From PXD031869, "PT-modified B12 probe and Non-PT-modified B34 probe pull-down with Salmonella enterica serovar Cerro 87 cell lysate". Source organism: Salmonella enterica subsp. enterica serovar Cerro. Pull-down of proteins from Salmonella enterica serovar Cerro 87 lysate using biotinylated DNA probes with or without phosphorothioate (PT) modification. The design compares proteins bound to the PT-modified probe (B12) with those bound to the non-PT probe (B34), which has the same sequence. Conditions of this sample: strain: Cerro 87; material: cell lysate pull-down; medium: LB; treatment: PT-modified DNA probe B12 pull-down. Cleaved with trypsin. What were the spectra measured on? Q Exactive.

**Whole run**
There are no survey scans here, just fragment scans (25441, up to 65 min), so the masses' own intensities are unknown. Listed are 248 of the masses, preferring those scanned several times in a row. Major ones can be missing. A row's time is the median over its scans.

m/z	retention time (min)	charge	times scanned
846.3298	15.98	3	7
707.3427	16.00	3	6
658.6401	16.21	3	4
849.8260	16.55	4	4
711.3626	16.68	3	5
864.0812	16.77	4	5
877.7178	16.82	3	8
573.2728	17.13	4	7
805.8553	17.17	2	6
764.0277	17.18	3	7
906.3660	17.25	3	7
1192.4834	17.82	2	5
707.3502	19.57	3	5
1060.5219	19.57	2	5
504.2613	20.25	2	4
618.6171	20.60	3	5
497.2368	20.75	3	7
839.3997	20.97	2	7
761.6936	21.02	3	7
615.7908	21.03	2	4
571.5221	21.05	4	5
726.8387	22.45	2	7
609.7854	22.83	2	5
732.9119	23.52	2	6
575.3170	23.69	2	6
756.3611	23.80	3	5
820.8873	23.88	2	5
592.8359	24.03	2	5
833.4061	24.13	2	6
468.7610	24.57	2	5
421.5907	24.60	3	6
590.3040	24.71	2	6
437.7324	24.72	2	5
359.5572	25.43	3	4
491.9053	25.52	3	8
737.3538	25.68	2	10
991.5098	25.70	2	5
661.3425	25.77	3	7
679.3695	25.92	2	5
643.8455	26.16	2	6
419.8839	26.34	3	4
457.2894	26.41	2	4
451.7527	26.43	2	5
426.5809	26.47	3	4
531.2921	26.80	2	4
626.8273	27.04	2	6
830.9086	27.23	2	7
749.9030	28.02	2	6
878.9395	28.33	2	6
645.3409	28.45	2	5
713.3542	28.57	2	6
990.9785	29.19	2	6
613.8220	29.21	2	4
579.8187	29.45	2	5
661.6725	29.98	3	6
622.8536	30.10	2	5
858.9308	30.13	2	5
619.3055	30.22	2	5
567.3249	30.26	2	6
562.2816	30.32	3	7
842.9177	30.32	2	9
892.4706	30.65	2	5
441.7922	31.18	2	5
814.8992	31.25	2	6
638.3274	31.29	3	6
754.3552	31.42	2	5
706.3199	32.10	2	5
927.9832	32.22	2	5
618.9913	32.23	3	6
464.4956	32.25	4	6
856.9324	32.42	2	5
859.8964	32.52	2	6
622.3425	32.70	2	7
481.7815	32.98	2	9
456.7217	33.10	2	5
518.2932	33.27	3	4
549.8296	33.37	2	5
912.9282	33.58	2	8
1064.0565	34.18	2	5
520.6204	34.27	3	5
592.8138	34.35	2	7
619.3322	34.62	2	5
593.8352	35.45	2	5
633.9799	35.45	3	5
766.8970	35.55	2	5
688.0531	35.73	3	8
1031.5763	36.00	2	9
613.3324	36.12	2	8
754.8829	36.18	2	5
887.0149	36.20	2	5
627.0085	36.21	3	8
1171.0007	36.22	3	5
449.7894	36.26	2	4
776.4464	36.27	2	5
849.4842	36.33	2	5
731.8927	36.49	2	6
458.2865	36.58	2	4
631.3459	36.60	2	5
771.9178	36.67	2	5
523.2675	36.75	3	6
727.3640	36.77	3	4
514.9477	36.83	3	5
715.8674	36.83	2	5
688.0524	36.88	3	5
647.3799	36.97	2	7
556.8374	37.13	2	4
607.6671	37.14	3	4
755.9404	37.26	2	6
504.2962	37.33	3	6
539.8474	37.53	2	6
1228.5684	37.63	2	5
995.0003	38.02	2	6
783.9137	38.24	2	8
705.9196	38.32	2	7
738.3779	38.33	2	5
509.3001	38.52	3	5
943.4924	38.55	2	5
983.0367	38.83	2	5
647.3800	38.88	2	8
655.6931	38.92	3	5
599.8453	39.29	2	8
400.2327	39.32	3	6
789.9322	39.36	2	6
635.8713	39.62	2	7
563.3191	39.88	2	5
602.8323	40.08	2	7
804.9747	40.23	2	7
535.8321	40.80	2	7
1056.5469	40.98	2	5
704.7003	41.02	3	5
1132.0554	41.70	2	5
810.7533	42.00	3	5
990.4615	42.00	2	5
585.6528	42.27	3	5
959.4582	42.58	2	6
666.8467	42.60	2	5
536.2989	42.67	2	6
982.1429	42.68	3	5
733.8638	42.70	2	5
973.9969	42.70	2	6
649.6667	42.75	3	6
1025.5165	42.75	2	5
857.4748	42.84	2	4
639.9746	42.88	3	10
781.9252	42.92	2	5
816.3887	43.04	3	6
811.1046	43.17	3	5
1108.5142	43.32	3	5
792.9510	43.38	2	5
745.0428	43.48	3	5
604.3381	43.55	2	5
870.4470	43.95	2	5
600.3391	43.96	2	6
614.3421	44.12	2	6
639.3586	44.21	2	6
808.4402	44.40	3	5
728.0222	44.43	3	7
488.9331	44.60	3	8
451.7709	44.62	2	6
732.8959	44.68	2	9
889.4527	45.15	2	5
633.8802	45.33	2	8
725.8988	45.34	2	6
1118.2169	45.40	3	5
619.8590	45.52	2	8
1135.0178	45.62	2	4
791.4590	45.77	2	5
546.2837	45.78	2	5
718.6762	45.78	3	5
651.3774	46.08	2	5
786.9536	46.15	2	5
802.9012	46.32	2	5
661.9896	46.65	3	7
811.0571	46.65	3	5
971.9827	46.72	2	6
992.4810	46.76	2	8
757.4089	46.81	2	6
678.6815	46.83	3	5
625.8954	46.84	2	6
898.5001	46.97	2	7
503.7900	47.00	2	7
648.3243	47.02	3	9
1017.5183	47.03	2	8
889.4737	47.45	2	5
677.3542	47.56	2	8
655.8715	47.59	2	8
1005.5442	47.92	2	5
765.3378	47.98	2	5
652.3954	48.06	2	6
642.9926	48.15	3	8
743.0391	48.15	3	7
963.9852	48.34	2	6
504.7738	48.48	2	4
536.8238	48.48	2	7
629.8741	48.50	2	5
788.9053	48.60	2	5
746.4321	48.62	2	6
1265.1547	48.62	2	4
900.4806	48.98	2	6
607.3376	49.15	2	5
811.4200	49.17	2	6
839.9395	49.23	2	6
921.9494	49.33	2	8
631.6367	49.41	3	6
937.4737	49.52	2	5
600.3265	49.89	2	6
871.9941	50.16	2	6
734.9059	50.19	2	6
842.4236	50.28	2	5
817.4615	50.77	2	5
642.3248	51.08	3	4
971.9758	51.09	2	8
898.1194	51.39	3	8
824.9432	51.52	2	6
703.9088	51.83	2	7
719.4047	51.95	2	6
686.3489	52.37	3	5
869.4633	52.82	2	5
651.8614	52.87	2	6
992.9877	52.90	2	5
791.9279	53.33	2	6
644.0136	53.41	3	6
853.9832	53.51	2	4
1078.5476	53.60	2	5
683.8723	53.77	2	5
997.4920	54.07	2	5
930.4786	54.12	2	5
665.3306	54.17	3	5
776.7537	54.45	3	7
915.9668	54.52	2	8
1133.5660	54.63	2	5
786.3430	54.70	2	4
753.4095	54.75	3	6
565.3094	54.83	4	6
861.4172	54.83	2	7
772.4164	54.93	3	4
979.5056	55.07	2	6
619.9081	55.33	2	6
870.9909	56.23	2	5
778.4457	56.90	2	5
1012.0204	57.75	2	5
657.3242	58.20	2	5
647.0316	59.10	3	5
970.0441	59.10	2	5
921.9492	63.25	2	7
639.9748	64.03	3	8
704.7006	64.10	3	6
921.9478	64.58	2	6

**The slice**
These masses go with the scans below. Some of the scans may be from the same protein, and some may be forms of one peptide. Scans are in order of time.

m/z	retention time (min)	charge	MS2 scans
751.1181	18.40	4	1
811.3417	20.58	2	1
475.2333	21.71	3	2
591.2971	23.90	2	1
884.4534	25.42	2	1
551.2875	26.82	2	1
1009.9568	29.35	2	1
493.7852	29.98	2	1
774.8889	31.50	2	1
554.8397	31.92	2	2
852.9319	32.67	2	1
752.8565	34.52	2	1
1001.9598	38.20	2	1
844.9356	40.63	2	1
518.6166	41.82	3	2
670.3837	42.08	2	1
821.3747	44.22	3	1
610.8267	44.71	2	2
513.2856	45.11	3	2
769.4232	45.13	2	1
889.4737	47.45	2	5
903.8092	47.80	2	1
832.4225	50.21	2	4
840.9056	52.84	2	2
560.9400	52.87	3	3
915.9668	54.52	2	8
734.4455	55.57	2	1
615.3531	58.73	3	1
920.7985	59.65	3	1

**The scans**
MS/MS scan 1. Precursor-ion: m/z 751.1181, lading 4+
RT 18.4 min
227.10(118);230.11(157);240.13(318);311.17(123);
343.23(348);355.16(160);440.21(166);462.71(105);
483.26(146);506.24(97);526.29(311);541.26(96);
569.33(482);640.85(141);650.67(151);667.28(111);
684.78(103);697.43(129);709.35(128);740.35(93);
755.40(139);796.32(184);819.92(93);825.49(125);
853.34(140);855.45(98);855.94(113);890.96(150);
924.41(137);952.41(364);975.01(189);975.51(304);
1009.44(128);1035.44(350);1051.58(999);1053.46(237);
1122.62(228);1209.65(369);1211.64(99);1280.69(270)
Sequence: GNETQHEGVTPAAAETQASAPEQKPEPVK - very strong, 99%
What each peak is: PE internal = 227.10, TQ internal = 230.11, PAA internal = 240.13, PAAA internal = 311.17, y3 = 343.23, PEQ internal = 355.16, PAAAE internal = 440.21, y9 2+ = 526.29, PAAAET internal = 541.26, y5 = 569.33, y12 2+ = 640.85, b6 = 667.28, y6 = 697.43, PEQKPE internal = 709.35, y14 2+ = 755.40, b7 = 796.32, y15 2+ = 819.92, y7 = 825.49, b8 = 853.34, y16 2+ = 855.45, y17 2+ = 890.96, a9 = 924.41, b9 = 952.41, y19 2+ = 975.01, y19 2+ isotope = 975.51, b10-H2O = 1035.44, y9 = 1051.58, b10 = 1053.46, y10 = 1122.62, y11 = 1209.65, y12 = 1280.69

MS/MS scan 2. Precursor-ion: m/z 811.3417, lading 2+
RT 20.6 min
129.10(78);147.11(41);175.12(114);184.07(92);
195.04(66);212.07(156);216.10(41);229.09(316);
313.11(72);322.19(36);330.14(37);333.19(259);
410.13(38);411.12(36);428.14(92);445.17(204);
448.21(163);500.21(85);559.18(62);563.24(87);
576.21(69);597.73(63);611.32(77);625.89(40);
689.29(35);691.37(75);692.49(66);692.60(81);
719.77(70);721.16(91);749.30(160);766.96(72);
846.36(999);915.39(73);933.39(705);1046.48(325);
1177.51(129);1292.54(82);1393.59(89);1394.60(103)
Sequence: NNTDMLSPGEDDTGR - very strong, 99%
What each peak is: y1 = 175.12, b2-NH3 = 212.07, NT internal = 216.10, b2 = 229.09, b3-NH3 = 313.11, b3 = 330.14, y3 = 333.19, b4-NH3 = 428.14, b4 = 445.17, y4 = 448.21, b5-NH3 = 559.18, y5 = 563.24, b5 = 576.21, b6 = 689.29, y7 = 749.30, y8 = 846.36, y9-H2O = 915.39, y9 = 933.39, y10 = 1046.48, y11 = 1177.51, y12 = 1292.54, y13 = 1393.59, y13 isotope = 1394.60

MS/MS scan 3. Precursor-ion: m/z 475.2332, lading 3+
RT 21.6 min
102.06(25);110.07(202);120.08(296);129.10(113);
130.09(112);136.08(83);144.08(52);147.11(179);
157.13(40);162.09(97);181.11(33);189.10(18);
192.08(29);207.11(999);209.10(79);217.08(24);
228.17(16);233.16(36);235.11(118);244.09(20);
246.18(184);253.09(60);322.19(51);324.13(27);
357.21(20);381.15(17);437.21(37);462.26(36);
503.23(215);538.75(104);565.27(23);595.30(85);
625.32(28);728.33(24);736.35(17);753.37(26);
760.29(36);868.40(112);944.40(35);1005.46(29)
Sequence: no peptide assigned

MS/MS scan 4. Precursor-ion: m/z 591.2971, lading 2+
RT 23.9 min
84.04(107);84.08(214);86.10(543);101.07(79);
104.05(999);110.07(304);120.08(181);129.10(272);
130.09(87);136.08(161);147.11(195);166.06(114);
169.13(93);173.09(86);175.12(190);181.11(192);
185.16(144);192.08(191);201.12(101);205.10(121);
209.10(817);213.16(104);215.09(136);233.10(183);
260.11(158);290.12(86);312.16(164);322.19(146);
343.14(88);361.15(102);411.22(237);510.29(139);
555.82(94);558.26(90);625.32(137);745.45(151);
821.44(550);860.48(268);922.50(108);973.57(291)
Sequence: AGMTPVDYTVK - very strong, 99%
What each peak is: Imm-K-NH3 = 84.08, a2 = 101.07, Imm-M = 104.05, y1-H2O = 129.10, y1-NH3 = 130.09, Imm-Y = 136.08, y1 = 147.11, b3 = 260.11, GMT internal = 290.12, PVD internal = 312.16, b4-H2O = 343.14, b4 = 361.15, y7 2+ = 411.22, y4 = 510.29, y5 = 625.32, y7 = 821.44, y8 = 922.50

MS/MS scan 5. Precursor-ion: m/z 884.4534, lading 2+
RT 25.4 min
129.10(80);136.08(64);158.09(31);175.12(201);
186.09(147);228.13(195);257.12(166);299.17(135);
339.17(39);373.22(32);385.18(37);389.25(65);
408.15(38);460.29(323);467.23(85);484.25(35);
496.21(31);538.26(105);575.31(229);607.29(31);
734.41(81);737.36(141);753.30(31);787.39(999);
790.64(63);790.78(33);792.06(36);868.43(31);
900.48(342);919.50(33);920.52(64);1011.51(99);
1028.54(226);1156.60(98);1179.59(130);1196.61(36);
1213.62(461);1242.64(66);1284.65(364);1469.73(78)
Sequence: LNAGQAGQQLPDDATLR - very strong, 99%
What each peak is: y1-NH3 = 158.09, y1 = 175.12, NA internal = 186.09, b2 = 228.13, QQ internal = 257.12, b3 = 299.17, b4-NH3 = 339.17, QAGQ internal = 385.18, y3 = 389.25, y4 = 460.29, b5-NH3 = 467.23, b5 = 484.25, b6-NH3 = 538.26, y5 = 575.31, y7 = 787.39, b9 = 868.43, y8 = 900.48, y9-NH3 = 1011.51, y9 = 1028.54, y10 = 1156.60, y11 = 1213.62, y12 = 1284.65, y14 = 1469.73

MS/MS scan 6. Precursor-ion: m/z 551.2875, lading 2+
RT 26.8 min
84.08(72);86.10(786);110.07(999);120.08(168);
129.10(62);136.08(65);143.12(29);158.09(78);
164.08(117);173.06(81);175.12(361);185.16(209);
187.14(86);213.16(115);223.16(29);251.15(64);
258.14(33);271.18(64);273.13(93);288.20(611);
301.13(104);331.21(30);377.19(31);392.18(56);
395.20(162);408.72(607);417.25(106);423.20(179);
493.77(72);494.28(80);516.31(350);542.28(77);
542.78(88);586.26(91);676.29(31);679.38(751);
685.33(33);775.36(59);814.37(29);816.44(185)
Sequence: N(+0.98)GLHYVELR - very strong, 99%
What each peak is: Imm-L/I = 86.10, Imm-H = 110.07, Imm-Y = 136.08, y1-NH3 = 158.09, b2 = 173.06, y1 = 175.12, LH-CO internal = 223.16, LH internal = 251.15, a3 = 258.14, y2-NH3 = 271.18, HY-CO internal = 273.13, y2 = 288.20, HY internal = 301.13, YVE internal = 392.18, a4 = 395.20, y6 2+ = 408.72, y3 = 417.25, b4 = 423.20, y8 2+ = 493.77, y8 2+ isotope = 494.28, y4 = 516.31, precursor-H2O 2+ = 542.28, precursor-NH3 2+ = 542.78, b5 = 586.26, y5 = 679.38, b6 = 685.33, b7 = 814.37, y6 = 816.44

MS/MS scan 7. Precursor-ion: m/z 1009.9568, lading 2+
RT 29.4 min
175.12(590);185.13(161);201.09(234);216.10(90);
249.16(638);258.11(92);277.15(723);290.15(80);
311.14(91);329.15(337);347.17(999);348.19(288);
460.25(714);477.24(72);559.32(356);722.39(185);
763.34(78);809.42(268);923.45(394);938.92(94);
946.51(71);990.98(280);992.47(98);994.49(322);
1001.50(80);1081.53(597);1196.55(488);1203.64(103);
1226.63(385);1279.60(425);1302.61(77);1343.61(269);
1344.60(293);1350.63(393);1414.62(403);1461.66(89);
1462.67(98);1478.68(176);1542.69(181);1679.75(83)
Sequence: YLAEQAM(+15.99)DSANSYVIGDR - very strong, 99%
What each peak is: y1 = 175.12, LA internal = 185.13, AE internal = 201.09, a2 = 249.16, EQ internal = 258.11, b2 = 277.15, y2 = 290.15, AEQ-H2O internal = 311.14, AEQ internal = 329.15, y3 = 347.17, b3 = 348.19, y4 = 460.25, b4 = 477.24, y5 = 559.32, y6 = 722.39, y14-NH3 2+ = 763.34, y7 = 809.42, y8 = 923.45, y9 = 994.49, y10 = 1081.53, y11 = 1196.55, y12 = 1343.61, y13-CH4SO = 1350.63, y13 = 1414.62, y14-CH4SO = 1478.68, y14 = 1542.69

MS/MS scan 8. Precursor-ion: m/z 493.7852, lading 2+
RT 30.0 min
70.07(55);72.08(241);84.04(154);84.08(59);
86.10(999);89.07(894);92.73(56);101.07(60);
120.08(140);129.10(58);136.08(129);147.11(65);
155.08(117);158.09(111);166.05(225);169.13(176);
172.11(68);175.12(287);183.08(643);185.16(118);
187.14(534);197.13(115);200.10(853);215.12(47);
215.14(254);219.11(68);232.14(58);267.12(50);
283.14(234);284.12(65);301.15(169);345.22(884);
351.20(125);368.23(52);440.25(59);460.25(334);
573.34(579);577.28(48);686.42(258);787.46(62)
Sequence: AQTILDLGR - very strong, 99%
What each peak is: Imm-Q-NH3 = 84.04, Imm-L/I = 86.10, Imm-Q = 101.07, y1-NH3 = 158.09, a2 = 172.11, y1 = 175.12, b2-NH3 = 183.08, TI-CO internal = 187.14, TI-H2O internal = 197.13, b2 = 200.10, y2-NH3 = 215.12, TI internal = 215.14, y2 = 232.14, b3-H2O = 283.14, b3-NH3 = 284.12, b3 = 301.15, y3 = 345.22, y4 = 460.25, y5 = 573.34, y6 = 686.42, y7 = 787.46

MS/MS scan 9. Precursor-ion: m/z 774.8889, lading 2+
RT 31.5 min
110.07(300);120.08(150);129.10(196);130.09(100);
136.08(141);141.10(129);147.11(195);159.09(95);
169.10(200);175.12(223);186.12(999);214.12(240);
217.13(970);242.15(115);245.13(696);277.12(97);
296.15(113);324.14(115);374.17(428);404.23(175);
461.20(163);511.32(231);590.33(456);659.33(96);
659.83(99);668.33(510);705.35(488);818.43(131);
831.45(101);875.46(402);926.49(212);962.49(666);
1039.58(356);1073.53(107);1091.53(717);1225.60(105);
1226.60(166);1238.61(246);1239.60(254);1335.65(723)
Sequence: NVPFESGIDSVGTAR - very strong, 99%
What each peak is: Imm-F = 120.08, y1 = 175.12, a2 = 186.12, b2 = 214.12, PF-CO internal = 217.13, PF internal = 245.13, FE internal = 277.12, PFE internal = 374.17, y4 = 404.23, PFES internal = 461.20, y6 = 590.33, y13 2+ = 668.33, y7 = 705.35, y8 = 818.43, y9 = 875.46, y10 = 962.49, y11-H2O = 1073.53, y11 = 1091.53, y12 = 1238.61, y12 isotope = 1239.60, y13 = 1335.65

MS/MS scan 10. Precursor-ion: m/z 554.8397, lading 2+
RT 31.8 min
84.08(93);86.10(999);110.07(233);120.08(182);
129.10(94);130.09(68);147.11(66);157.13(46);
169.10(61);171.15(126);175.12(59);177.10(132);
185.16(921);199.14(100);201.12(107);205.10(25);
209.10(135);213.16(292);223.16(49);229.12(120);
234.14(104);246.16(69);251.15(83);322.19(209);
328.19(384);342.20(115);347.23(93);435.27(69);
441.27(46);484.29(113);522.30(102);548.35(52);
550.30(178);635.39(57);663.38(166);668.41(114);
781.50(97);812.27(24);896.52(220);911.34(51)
Sequence: VLDLIAHISK - very strong, 99%
What each peak is: Imm-K-NH3 = 84.08, Imm-L/I = 86.10, Imm-H = 110.07, y1-H2O = 129.10, y1-NH3 = 130.09, y1 = 147.11, a2 = 185.16, IS internal = 201.12, AH internal = 209.10, b2 = 213.16, HI-CO internal = 223.16, LD internal = 229.12, y2 = 234.14, HI internal = 251.15, IAH internal = 322.19, b3 = 328.19, LDL internal = 342.20, y3 = 347.23, LIAH internal = 435.27, b4 = 441.27, y4 = 484.29, y6 = 668.41, y7 = 781.50, y8 = 896.52

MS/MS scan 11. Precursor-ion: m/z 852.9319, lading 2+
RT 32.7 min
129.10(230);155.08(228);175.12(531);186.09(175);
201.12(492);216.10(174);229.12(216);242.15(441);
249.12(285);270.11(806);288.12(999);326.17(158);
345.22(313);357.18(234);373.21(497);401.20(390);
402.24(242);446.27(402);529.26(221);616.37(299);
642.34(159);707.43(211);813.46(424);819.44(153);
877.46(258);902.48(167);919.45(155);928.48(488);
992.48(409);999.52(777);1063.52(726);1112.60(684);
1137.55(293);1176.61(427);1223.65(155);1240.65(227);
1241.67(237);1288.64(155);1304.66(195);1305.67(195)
Sequence: ATDIQLADNM(+15.99)GITGLR - very strong, 99%
What each peak is: b2-H2O = 155.08, y1 = 175.12, DI-CO internal = 201.12, DI internal = 229.12, IQ internal = 242.15, b3-H2O = 270.11, b3 = 288.12, y3 = 345.22, DIQ internal = 357.18, a4 = 373.21, b4 = 401.20, y4 = 446.27, b5 = 529.26, y6 = 616.37, b6 = 642.34, y8-CH4SO = 813.46, y8 = 877.46, y9-CH4SO = 928.48, y9 = 992.48, y10-CH4SO = 999.52, y10 = 1063.52, y11-CH4SO = 1112.60, y11 = 1176.61, y12-CH4SO = 1240.65, y12 = 1304.66, y12 isotope = 1305.67

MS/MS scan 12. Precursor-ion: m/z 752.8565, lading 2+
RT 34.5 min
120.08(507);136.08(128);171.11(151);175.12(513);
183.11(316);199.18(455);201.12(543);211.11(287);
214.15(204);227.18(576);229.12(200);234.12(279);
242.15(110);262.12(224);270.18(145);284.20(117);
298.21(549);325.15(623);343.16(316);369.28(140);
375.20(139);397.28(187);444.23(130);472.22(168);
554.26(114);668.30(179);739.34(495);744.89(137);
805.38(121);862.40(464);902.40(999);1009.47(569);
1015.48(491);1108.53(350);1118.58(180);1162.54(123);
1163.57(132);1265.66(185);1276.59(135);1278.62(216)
Sequence: EVNFLYANSYER - very strong, 99%
What each peak is: Imm-F = 120.08, Imm-Y = 136.08, y1 = 175.12, a2 = 201.12, b2-H2O = 211.11, b2 = 229.12, NF-CO internal = 234.12, NF internal = 262.12, b3-H2O = 325.15, b3 = 343.16, NFL internal = 375.20, b4-H2O = 472.22, y4 = 554.26, y5 = 668.30, y6 = 739.34, y7 = 902.40, y8 = 1015.48, y9 = 1162.54, y10 = 1276.59
Probable second peptide in the scan: LIAVVFGTNSEQAR (2+, m/z 752.91): b2 = 227.18, b3 = 298.21, b4 = 397.28, y7 = 805.38, y8 = 862.40, y9 = 1009.47, y10 = 1108.53

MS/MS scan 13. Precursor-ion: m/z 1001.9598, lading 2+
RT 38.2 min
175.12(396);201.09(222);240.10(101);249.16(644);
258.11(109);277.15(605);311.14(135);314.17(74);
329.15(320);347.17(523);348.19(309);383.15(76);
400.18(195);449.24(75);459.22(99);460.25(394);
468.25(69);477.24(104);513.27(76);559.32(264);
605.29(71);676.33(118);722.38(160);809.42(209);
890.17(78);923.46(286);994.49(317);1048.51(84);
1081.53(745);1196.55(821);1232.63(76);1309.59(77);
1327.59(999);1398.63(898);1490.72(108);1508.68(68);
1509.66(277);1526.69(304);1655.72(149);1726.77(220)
Relative to scan 7, the neutral mass is about 15.99 Da lighter. Recurring here: that scan's y4, y5, y6, y7, y8, y9, y10 and y11. Moved by the same mass: scan 7's y12 to 1327.59, y13 to 1398.63, y14 to 1526.69.
Sequence: YLAEQAMDSANSYVIGDR - very strong, 99%
What each peak is: y1 = 175.12, AE internal = 201.09, EQ-H2O internal = 240.10, a2 = 249.16, EQ internal = 258.11, b2 = 277.15, AEQ-H2O internal = 311.14, LAE internal = 314.17, AEQ internal = 329.15, y3 = 347.17, b3 = 348.19, AEQA internal = 400.18, a4 = 449.24, b4-H2O = 459.22, y4 = 460.25, b4 = 477.24, y5 = 559.32, b5 = 605.29, b6 = 676.33, y6 = 722.38, y7 = 809.42, y8 = 923.46, y9 = 994.49, y10 = 1081.53, y11 = 1196.55, y12-H2O = 1309.59, y12 = 1327.59, y13 = 1398.63, y14-H2O = 1508.68, y14-NH3 = 1509.66, y14 = 1526.69, y15 = 1655.72, y16 = 1726.77

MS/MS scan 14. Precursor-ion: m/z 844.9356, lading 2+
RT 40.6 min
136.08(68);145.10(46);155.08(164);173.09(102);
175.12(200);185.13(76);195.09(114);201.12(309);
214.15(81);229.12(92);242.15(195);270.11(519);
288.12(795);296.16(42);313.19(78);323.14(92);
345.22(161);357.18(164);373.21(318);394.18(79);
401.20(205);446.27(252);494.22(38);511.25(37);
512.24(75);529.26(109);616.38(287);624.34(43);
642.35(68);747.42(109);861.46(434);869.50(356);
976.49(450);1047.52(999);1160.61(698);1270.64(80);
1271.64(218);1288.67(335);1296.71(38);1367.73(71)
Relative to scan 11, this peptide measures about 15.99 Da lighter. Shared peaks include scan 11's b3, b4, b5, b6, y1, y3, y4 and y6. Moved by the same mass: scan 11's y8 to 861.46, y9 to 976.49, y10 to 1047.52, y11 to 1160.61, y12 to 1288.67.
Sequence: ATDIQLADNMGITGLR - very strong, 99%
What each peak is: a2 = 145.10, b2-H2O = 155.08, b2 = 173.09, y1 = 175.12, LA internal = 185.13, DI-CO internal = 201.12, IQ-CO internal = 214.15, DI internal = 229.12, IQ internal = 242.15, b3-H2O = 270.11, b3 = 288.12, QLA internal = 313.19, y3 = 345.22, DIQ internal = 357.18, a4 = 373.21, b4 = 401.20, y4 = 446.27, b5-H2O = 511.25, b5-NH3 = 512.24, b5 = 529.26, y6 = 616.38, b6-H2O = 624.34, b6 = 642.35, y7 = 747.42, y8 = 861.46, y9 = 976.49, y10 = 1047.52, y11 = 1160.61, y12-NH3 = 1271.64, y12 = 1288.67

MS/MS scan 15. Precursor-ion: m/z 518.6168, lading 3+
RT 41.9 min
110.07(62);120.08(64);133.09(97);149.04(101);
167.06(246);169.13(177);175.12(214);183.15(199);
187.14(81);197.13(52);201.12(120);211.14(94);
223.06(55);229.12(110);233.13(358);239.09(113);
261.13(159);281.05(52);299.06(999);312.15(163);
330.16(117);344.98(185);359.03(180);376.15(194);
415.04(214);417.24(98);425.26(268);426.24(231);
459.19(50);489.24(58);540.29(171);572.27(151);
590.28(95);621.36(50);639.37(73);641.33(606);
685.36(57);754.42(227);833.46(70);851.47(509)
Sequence: M(+15.99)IDITLPLTDIHR - very strong, 99%
What each peak is: Imm-H = 110.07, y1 = 175.12, LP-CO internal = 183.15, b2-CH4SO = 197.13, ID-CO internal = 201.12, LP internal = 211.14, ID internal = 229.12, a2 = 233.13, b2 = 261.13, DIT internal = 330.16, b3 = 376.15, y7-H2O 2+ = 417.24, y3 = 425.26, y7 2+ = 426.24, b4 = 489.24, y4 = 540.29, b5-H2O = 572.27, b5 = 590.28, b6-CH4SO = 639.37, y5 = 641.33, b6-H2O = 685.36, y6 = 754.42, y7-H2O = 833.46, y7 = 851.47

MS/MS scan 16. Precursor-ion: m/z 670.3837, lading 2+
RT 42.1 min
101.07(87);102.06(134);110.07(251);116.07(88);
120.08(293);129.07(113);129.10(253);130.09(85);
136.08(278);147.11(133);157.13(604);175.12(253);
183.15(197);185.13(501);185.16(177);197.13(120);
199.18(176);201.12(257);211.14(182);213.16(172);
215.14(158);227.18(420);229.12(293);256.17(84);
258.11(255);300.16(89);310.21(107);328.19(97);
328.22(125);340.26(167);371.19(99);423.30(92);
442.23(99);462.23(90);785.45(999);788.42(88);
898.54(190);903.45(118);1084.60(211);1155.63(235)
Sequence: ALAGELPLLTGER - very strong, 99%
What each peak is: Imm-E = 102.06, a2 = 157.13, y1 = 175.12, b2 = 185.13, b3 = 256.17, AGE internal = 258.11, GEL internal = 300.16, LLT-H2O internal = 310.21, LLT internal = 328.22, LAGE internal = 371.19, b5 = 442.23, y4 = 462.23, y7 = 785.45, y8 = 898.54, y10 = 1084.60, y11 = 1155.63

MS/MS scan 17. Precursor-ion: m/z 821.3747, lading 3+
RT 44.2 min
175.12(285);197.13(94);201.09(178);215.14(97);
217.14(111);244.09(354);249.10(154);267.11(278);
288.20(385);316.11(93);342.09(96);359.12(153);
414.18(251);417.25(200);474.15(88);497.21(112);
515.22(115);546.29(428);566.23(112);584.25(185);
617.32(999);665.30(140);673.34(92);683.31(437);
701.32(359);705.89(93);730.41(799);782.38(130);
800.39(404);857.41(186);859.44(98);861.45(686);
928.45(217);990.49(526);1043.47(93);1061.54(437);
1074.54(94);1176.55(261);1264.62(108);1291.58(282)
Sequence: EHFTSVVGADQDDAEMLAEELR - very strong, 99%
What each peak is: y1 = 175.12, AE internal = 201.09, DQ internal = 244.09, b2-H2O = 249.10, b2 = 267.11, y2 = 288.20, DAE internal = 316.11, DQD internal = 359.12, b3 = 414.18, y3 = 417.25, DQDD internal = 474.15, b4-H2O = 497.21, b4 = 515.22, y4 = 546.29, b5-H2O = 584.25, y5 = 617.32, b6-H2O = 683.31, b6 = 701.32, y6 = 730.41, b7-H2O = 782.38, b7 = 800.39, b8 = 857.41, y7 = 861.45, b9 = 928.45, y8 = 990.49, b10 = 1043.47, y9 = 1061.54, y10 = 1176.55, y11 = 1291.58

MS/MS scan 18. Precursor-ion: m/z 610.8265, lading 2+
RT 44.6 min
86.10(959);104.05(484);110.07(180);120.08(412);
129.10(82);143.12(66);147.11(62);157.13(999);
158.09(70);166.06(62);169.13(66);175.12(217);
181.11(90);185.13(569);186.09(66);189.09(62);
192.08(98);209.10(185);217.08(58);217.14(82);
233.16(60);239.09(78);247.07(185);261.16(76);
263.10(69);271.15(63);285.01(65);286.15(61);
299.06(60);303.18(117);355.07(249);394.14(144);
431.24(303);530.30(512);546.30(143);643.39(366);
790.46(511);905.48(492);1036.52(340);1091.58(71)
Sequence: ALMDFLVQQR - very strong, 99%
What each peak is: Imm-L/I = 86.10, Imm-M = 104.05, Imm-F = 120.08, a2 = 157.13, y1-NH3 = 158.09, y1 = 175.12, b2 = 185.13, FL-CO internal = 233.16, MD internal = 247.07, FL internal = 261.16, DF internal = 263.10, y2-NH3 = 286.15, y2 = 303.18, MDF internal = 394.14, y3 = 431.24, y4 = 530.30, y5 = 643.39, y6 = 790.46, y7 = 905.48, y8 = 1036.52

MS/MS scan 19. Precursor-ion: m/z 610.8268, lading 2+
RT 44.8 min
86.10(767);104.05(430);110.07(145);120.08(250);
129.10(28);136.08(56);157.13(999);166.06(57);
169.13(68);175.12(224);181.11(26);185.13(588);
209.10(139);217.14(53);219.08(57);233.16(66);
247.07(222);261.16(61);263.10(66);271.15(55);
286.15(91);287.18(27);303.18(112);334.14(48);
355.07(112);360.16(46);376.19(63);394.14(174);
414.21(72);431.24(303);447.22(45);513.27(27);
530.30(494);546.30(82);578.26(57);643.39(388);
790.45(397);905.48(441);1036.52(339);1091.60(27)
Same precursor as scan 18 and at about the same time. The peaks in common include that scan's y1, y2, y3, y4, y5, y6, y7 and y8.
Sequence: ALMDFLVQQR - very strong, 99%
What each peak is: Imm-L/I = 86.10, Imm-M = 104.05, Imm-F = 120.08, a2 = 157.13, y1 = 175.12, b2 = 185.13, MD-CO internal = 219.08, FL-CO internal = 233.16, MD internal = 247.07, FL internal = 261.16, DF internal = 263.10, y2-NH3 = 286.15, y2 = 303.18, LMD internal = 360.16, DFL internal = 376.19, MDF internal = 394.14, y3-NH3 = 414.21, y3 = 431.24, y4-NH3 = 513.27, y4 = 530.30, b5 = 578.26, y5 = 643.39, y6 = 790.45, y7 = 905.48, y8 = 1036.52

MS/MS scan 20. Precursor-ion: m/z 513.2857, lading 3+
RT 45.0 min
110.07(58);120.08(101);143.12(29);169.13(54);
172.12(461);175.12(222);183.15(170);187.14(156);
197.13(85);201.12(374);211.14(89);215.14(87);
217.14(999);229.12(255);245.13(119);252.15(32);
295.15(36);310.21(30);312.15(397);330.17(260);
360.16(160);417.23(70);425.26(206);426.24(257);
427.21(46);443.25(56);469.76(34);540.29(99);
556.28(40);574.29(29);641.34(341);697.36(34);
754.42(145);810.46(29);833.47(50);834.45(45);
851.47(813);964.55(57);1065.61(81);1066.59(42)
Against scan 15, the neutral mass is about 15.99 Da lighter. The peaks in common include that scan's y1, y3, y4, y5, y6, y7 and y7 2+. Moved by the same mass: that scan's b2 to 245.13, b3 to 360.16, b5 to 574.29.
Sequence: MIDITLPLTDIHR - very strong, 99%
What each peak is: Imm-H = 110.07, y1 = 175.12, LP-CO internal = 183.15, IT-CO internal = 187.14, IT-H2O internal = 197.13, ID-CO internal = 201.12, LP internal = 211.14, IT internal = 215.14, a2 = 217.14, ID internal = 229.12, b2 = 245.13, y2-NH3 = 295.15, DIT-H2O internal = 312.15, DIT internal = 330.17, b3 = 360.16, y7-H2O 2+ = 417.23, y3 = 425.26, y7 2+ = 426.24, IDIT internal = 443.25, y4 = 540.29, b5-H2O = 556.28, b5 = 574.29, y5 = 641.34, y6 = 754.42, y7-H2O = 833.47, y7-NH3 = 834.45, y7 = 851.47, y8 = 964.55, y9 = 1065.61

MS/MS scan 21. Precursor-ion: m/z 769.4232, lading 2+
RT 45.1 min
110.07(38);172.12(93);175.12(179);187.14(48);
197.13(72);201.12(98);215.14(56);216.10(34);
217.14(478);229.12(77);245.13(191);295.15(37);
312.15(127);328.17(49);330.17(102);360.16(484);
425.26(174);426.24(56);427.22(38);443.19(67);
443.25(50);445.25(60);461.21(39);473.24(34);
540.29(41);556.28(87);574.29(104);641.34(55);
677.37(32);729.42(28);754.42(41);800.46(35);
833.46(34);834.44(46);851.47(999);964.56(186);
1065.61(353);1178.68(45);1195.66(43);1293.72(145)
The same neutral mass as scan 20, at another charge and at about the same time. The peaks in common include scan 20's y3, y4, y5, y6, y7, y7 2+, y8 and y9.
Sequence: MIDITLPLTDIHR - very strong, 99%
What each peak is: Imm-H = 110.07, y1 = 175.12, IT-CO internal = 187.14, IT-H2O internal = 197.13, ID-CO internal = 201.12, IT internal = 215.14, a2 = 217.14, ID internal = 229.12, b2 = 245.13, y2-NH3 = 295.15, DIT internal = 330.17, b3 = 360.16, y3 = 425.26, y7 2+ = 426.24, PLTD internal = 427.22, IDIT internal = 443.25, a4 = 445.25, b4 = 473.24, y4 = 540.29, b5-H2O = 556.28, b5 = 574.29, y5 = 641.34, PLTDIH internal = 677.37, y6 = 754.42, y7-H2O = 833.46, y7-NH3 = 834.44, y7 = 851.47, y8 = 964.56, y9 = 1065.61, y11 = 1293.72

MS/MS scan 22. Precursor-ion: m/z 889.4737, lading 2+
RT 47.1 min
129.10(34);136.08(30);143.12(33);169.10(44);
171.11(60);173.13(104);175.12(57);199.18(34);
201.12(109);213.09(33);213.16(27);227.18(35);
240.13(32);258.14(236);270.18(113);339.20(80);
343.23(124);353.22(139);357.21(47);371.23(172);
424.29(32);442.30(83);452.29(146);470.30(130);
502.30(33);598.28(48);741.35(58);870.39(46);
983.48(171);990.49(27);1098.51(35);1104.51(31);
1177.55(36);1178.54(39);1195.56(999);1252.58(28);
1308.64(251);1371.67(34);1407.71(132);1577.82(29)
Sequence: SIGLVIPDLENTSYTR - very strong, 99%
What each peak is: Imm-Y = 136.08, IG-CO internal = 143.12, IG internal = 171.11, a2 = 173.13, y1 = 175.12, b2 = 201.12, PD internal = 213.09, LV internal = 213.16, b3-H2O = 240.13, b3 = 258.14, GLV internal = 270.18, a4 = 343.23, b4-H2O = 353.22, b4 = 371.23, a5 = 442.30, b5-H2O = 452.29, b5 = 470.30, y10 2+ = 598.28, y6 = 741.35, y7 = 870.39, y8 = 983.48, y9 = 1098.51, y10-H2O = 1177.55, y10-NH3 = 1178.54, y10 = 1195.56, y11 = 1308.64, y12 = 1407.71, y14 = 1577.82

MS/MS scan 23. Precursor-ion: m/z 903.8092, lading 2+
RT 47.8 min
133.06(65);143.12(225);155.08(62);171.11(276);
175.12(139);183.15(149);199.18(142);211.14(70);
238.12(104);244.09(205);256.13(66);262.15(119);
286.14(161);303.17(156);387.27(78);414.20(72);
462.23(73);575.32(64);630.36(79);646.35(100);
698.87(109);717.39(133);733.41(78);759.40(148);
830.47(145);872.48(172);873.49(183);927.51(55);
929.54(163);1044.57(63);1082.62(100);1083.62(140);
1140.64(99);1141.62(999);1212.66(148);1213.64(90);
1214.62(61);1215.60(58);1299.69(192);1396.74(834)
Sequence: no reliable match

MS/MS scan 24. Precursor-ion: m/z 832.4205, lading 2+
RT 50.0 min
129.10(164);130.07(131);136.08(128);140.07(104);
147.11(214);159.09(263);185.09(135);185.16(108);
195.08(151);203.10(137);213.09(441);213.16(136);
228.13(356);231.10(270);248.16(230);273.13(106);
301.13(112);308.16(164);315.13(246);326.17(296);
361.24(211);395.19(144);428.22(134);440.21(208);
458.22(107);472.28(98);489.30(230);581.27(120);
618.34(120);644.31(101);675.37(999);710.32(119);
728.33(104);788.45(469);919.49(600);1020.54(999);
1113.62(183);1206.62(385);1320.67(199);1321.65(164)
Sequence: ETLNWTMIGEQLTK - very strong, 99%
What each peak is: y1-H2O = 129.10, y1 = 147.11, Imm-W = 159.09, a2 = 203.10, b2-H2O = 213.09, LN internal = 228.13, b2 = 231.10, y2 = 248.16, NW-CO internal = 273.13, NW internal = 301.13, GEQ internal = 315.13, b3-H2O = 326.17, y3 = 361.24, IGEQ internal = 428.22, b4-H2O = 440.21, b4 = 458.22, y4-NH3 = 472.28, y4 = 489.30, y5 = 618.34, b5 = 644.31, y6 = 675.37, b6-NH3 = 728.33, y7 = 788.45, y8 = 919.49, y9 = 1020.54, y10 = 1206.62, y11 = 1320.67

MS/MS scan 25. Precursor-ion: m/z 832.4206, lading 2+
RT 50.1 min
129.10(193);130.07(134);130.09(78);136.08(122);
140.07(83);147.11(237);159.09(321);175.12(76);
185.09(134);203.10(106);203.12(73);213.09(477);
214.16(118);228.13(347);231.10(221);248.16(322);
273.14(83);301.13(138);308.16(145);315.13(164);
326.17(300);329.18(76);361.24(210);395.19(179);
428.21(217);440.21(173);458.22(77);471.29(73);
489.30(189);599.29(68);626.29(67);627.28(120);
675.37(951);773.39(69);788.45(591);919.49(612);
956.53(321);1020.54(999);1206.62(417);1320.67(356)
Same precursor as scan 24 and at about the same time. Recurring here: that scan's y3, y4, y6, y7, y8, y9, y10 and y11.
Sequence: ETLNWTMIGEQLTK - very strong, 99%
What each peak is: y1-H2O = 129.10, y1-NH3 = 130.09, y1 = 147.11, Imm-W = 159.09, a2 = 203.10, b2-H2O = 213.09, LN internal = 228.13, b2 = 231.10, y2 = 248.16, NW-CO internal = 273.14, NW internal = 301.13, GEQ internal = 315.13, b3-H2O = 326.17, TLN internal = 329.18, y3 = 361.24, IGEQ internal = 428.21, b4-H2O = 440.21, b4 = 458.22, y4-H2O = 471.29, y4 = 489.30, b5-H2O = 626.29, b5-NH3 = 627.28, y6 = 675.37, y7 = 788.45, y8 = 919.49, y9 = 1020.54, y10 = 1206.62, y11 = 1320.67

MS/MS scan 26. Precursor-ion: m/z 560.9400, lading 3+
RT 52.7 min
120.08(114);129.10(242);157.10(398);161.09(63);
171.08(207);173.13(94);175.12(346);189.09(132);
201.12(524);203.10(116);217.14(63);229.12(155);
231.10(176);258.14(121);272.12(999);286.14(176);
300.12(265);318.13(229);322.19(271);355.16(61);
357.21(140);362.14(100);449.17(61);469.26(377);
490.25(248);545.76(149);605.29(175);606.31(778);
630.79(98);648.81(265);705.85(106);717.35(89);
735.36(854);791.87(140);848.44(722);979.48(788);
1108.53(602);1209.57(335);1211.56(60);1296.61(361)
Sequence: VGDLSTEMIEHFFR - very strong, 99%
What each peak is: Imm-F = 120.08, a2 = 129.10, b2 = 157.10, ST-CO internal = 161.09, ST-H2O internal = 171.08, LS-CO internal = 173.13, y1 = 175.12, ST internal = 189.09, LS internal = 201.12, TE-CO internal = 203.10, DL internal = 229.12, TE internal = 231.10, b3 = 272.12, GDL internal = 286.14, STE-H2O internal = 300.12, STE internal = 318.13, y2 = 322.19, TEM internal = 362.14, STEM internal = 449.17, y3 = 469.26, y7 2+ = 490.25, y8-H2O 2+ = 545.76, y9 2+ = 605.29, y4 = 606.31, y10 2+ = 648.81, y5-H2O = 717.35, y5 = 735.36, y6 = 848.44, y7 = 979.48, y8 = 1108.53, y9 = 1209.57, y10 = 1296.61

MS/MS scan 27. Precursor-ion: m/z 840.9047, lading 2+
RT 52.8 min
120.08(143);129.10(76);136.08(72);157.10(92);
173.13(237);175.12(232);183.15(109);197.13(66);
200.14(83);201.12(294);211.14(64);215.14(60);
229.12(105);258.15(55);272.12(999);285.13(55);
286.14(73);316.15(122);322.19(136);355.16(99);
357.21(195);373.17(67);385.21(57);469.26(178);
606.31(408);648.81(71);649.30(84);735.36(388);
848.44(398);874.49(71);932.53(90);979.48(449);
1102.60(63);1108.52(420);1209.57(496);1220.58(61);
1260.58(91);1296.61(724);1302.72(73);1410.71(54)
Same neutral mass as scan 26, at another charge and at about the same time. Shared peaks include that scan's y4, y5, y6, y7, y8, y9, y10 and y10 2+.
Sequence: VGDLSTEMIEHFFR - very strong, 99%
What each peak is: Imm-F = 120.08, a2 = 129.10, b2 = 157.10, LS-CO internal = 173.13, y1 = 175.12, LS internal = 201.12, DL internal = 229.12, b3 = 272.12, HF internal = 285.13, GDL internal = 286.14, DLS internal = 316.15, y2 = 322.19, a4 = 357.21, GDLS internal = 373.17, b4 = 385.21, y3 = 469.26, y4 = 606.31, y10 2+ = 648.81, y10 2+ isotope = 649.30, y5 = 735.36, y6 = 848.44, y7 = 979.48, y8 = 1108.52, y9 = 1209.57, y10 = 1296.61

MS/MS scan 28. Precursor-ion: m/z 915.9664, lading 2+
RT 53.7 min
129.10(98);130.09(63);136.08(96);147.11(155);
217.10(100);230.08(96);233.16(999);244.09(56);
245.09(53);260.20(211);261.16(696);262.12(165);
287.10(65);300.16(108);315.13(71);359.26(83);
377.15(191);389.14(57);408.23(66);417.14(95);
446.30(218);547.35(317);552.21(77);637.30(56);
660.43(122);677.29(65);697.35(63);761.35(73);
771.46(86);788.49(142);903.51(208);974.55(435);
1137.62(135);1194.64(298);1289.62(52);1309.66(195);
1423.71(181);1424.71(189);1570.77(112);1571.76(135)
Sequence: no confident match
Part of the spectrum fits: FLFNNGYADQITSVLK (2+, m/z 915.48): y1 = 147.11, y2 = 260.20, b2 = 261.16, y3 = 359.26, b3 = 408.23, y4 = 446.30, y5 = 547.35, y6 = 660.43, y7 = 788.49, y8 = 903.51, y9 = 974.55, y10 = 1137.62, y11 = 1194.64

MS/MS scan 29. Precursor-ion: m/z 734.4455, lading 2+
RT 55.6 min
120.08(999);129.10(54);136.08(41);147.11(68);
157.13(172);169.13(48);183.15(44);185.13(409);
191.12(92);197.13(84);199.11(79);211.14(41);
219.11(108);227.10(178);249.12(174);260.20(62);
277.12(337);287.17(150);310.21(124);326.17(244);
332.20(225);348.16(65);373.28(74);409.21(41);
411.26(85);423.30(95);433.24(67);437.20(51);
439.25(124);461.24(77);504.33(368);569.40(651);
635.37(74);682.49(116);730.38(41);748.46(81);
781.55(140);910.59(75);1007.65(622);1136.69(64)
Sequence: LAFEPEVIPVLLK - very strong, 99%
What each peak is: Imm-F = 120.08, y1-H2O = 129.10, y1 = 147.11, a2 = 157.13, PV-CO internal = 169.13, IP-CO internal = 183.15, b2 = 185.13, AF-CO internal = 191.12, PV internal = 197.13, EP-CO internal = 199.11, IP internal = 211.14, AF internal = 219.11, EP internal = 227.10, FE-CO internal = 249.12, y2 = 260.20, FE internal = 277.12, VIP internal = 310.21, PEV internal = 326.17, b3 = 332.20, AFE internal = 348.16, y3 = 373.28, IPVL internal = 423.30, a4 = 433.24, PEVI internal = 439.25, b4 = 461.24, y9 2+ = 504.33, y5 = 569.40, PEVIPV internal = 635.37, y6 = 682.49, y7 = 781.55, y8 = 910.59, y9 = 1007.65, y10 = 1136.69

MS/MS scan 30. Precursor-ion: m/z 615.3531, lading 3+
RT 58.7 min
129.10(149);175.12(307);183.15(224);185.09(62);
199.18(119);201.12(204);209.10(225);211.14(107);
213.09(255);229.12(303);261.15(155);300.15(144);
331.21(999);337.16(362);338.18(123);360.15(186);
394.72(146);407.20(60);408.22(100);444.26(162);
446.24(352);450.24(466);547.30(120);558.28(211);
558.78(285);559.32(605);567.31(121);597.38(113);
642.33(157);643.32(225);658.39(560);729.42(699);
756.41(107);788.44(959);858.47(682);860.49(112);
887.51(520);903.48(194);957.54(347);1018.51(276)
Sequence: AHQLPIAGVVEAVIDGVR - very strong, 99%
What each peak is: y1 = 175.12, LP-CO internal = 183.15, VE-CO internal = 201.12, b2 = 209.10, LP internal = 211.14, VE internal = 229.12, VEA internal = 300.15, y3 = 331.21, b3 = 337.16, b8 2+ = 394.72, b9 2+ = 444.26, y4 = 446.24, b4 = 450.24, b5 = 547.30, y5 = 559.32, y6 = 658.39, y7 = 729.42, b8 = 788.44, y8 = 858.47, b9 = 887.51, y9 = 957.54

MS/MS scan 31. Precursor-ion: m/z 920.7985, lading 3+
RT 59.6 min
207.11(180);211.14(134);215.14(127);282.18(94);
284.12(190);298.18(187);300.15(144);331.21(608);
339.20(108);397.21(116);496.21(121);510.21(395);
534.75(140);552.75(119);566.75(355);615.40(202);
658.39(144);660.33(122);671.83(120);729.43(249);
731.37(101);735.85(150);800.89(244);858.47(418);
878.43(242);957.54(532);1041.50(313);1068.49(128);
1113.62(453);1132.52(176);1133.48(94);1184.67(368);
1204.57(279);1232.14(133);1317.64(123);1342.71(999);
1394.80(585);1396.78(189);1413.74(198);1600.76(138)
Against scan 30, the neutral mass is about 916.34 Da heavier. Recurring here: that scan's y3, y6, y7, y8 and y9.
Sequence: FSPGYM(+15.99)AM(+15.99)AHQLPIAGVVEAVIDGVR - strong, 90%
What each peak is: a2 = 207.11, PIA internal = 282.18, VEA internal = 300.15, y3 = 331.21, QLP internal = 339.20, y6 = 658.39, y7 = 729.43, y8 = 858.47, y9 = 957.54, y11 = 1113.62, y12 = 1184.67, y14 = 1394.80

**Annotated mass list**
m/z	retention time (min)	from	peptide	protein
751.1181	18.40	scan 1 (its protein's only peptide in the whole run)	GNETQHEGVTPAAAETQASAPEQKPEPVK	tatB (rests on one peptide)
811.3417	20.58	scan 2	NNTDMLSPGEDDTGR	modF
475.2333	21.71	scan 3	no label	-
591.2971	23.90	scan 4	AGMTPVDYTVK	nitrate reductase (quinone) (A0A5Z5MMR1)
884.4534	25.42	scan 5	LNAGQAGQQLPDDATLR	surA
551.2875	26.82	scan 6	N(+0.98)GLHYVELR	add
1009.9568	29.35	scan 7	YLAEQAM(+15.99)DSANSYVIGDR	hisB
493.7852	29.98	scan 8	AQTILDLGR	add
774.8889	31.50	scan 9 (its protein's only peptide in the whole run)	NVPFESGIDSVGTAR	nuoA (rests on one peptide)
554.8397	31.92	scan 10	VLDLIAHISK	gapA
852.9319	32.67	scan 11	ATDIQLADNM(+15.99)GITGLR	hisB
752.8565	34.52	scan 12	EVNFLYANSYER	cra
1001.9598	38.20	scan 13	YLAEQAMDSANSYVIGDR	hisB
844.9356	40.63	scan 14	ATDIQLADNMGITGLR	hisB
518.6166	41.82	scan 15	M(+15.99)IDITLPLTDIHR	add
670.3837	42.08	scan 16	ALAGELPLLTGER	modF
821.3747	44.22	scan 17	EHFTSVVGADQDDAEMLAEELR	cra
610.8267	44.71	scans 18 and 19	ALMDFLVQQR	a variant or close relative of add
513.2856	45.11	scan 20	MIDITLPLTDIHR	add
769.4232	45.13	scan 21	MIDITLPLTDIHR	add
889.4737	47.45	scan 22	SIGLVIPDLENTSYTR	cra
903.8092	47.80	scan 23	no label	-
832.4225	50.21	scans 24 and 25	ETLNWTMIGEQLTK	hisB
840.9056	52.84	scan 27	VGDLSTEMIEHFFR	hisB
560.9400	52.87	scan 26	VGDLSTEMIEHFFR	hisB
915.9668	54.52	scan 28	no label	-
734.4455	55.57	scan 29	LAFEPEVIPVLLK	hisB
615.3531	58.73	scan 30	AHQLPIAGVVEAVIDGVR	add
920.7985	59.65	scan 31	FSPGYM(+15.99)AM(+15.99)AHQLPIAGVVEAVIDGVR	add

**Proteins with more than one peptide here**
- Scans 2 and 16: 2 peptides of Molybdate ABC transporter ATP-binding protein ModF (modF, A0A2T9QAK2). These scans cover residues 48-60 and 86-100 of its 491 residues.
- Scans 6, 8, 15, 18, 19, 20, 21, 30 and 31: 6 peptides of Adenosine deaminase (add, Q8ZPL9) or of its close relatives.
- Scans 7, 11, 13, 14, 24, 25, 26, 27 and 29: 5 peptides of Histidine biosynthesis bifunctional protein HisB (hisB, P10368). These scans cover residues 30-42, 114-147, 151-164 and 290-303 of its 355 residues.
- Scans 12, 17 and 22: 3 peptides of Catabolite repressor/activator (cra, P0A2P8). These scans cover residues 63-78, 154-175 and 211-222 of its 334 residues.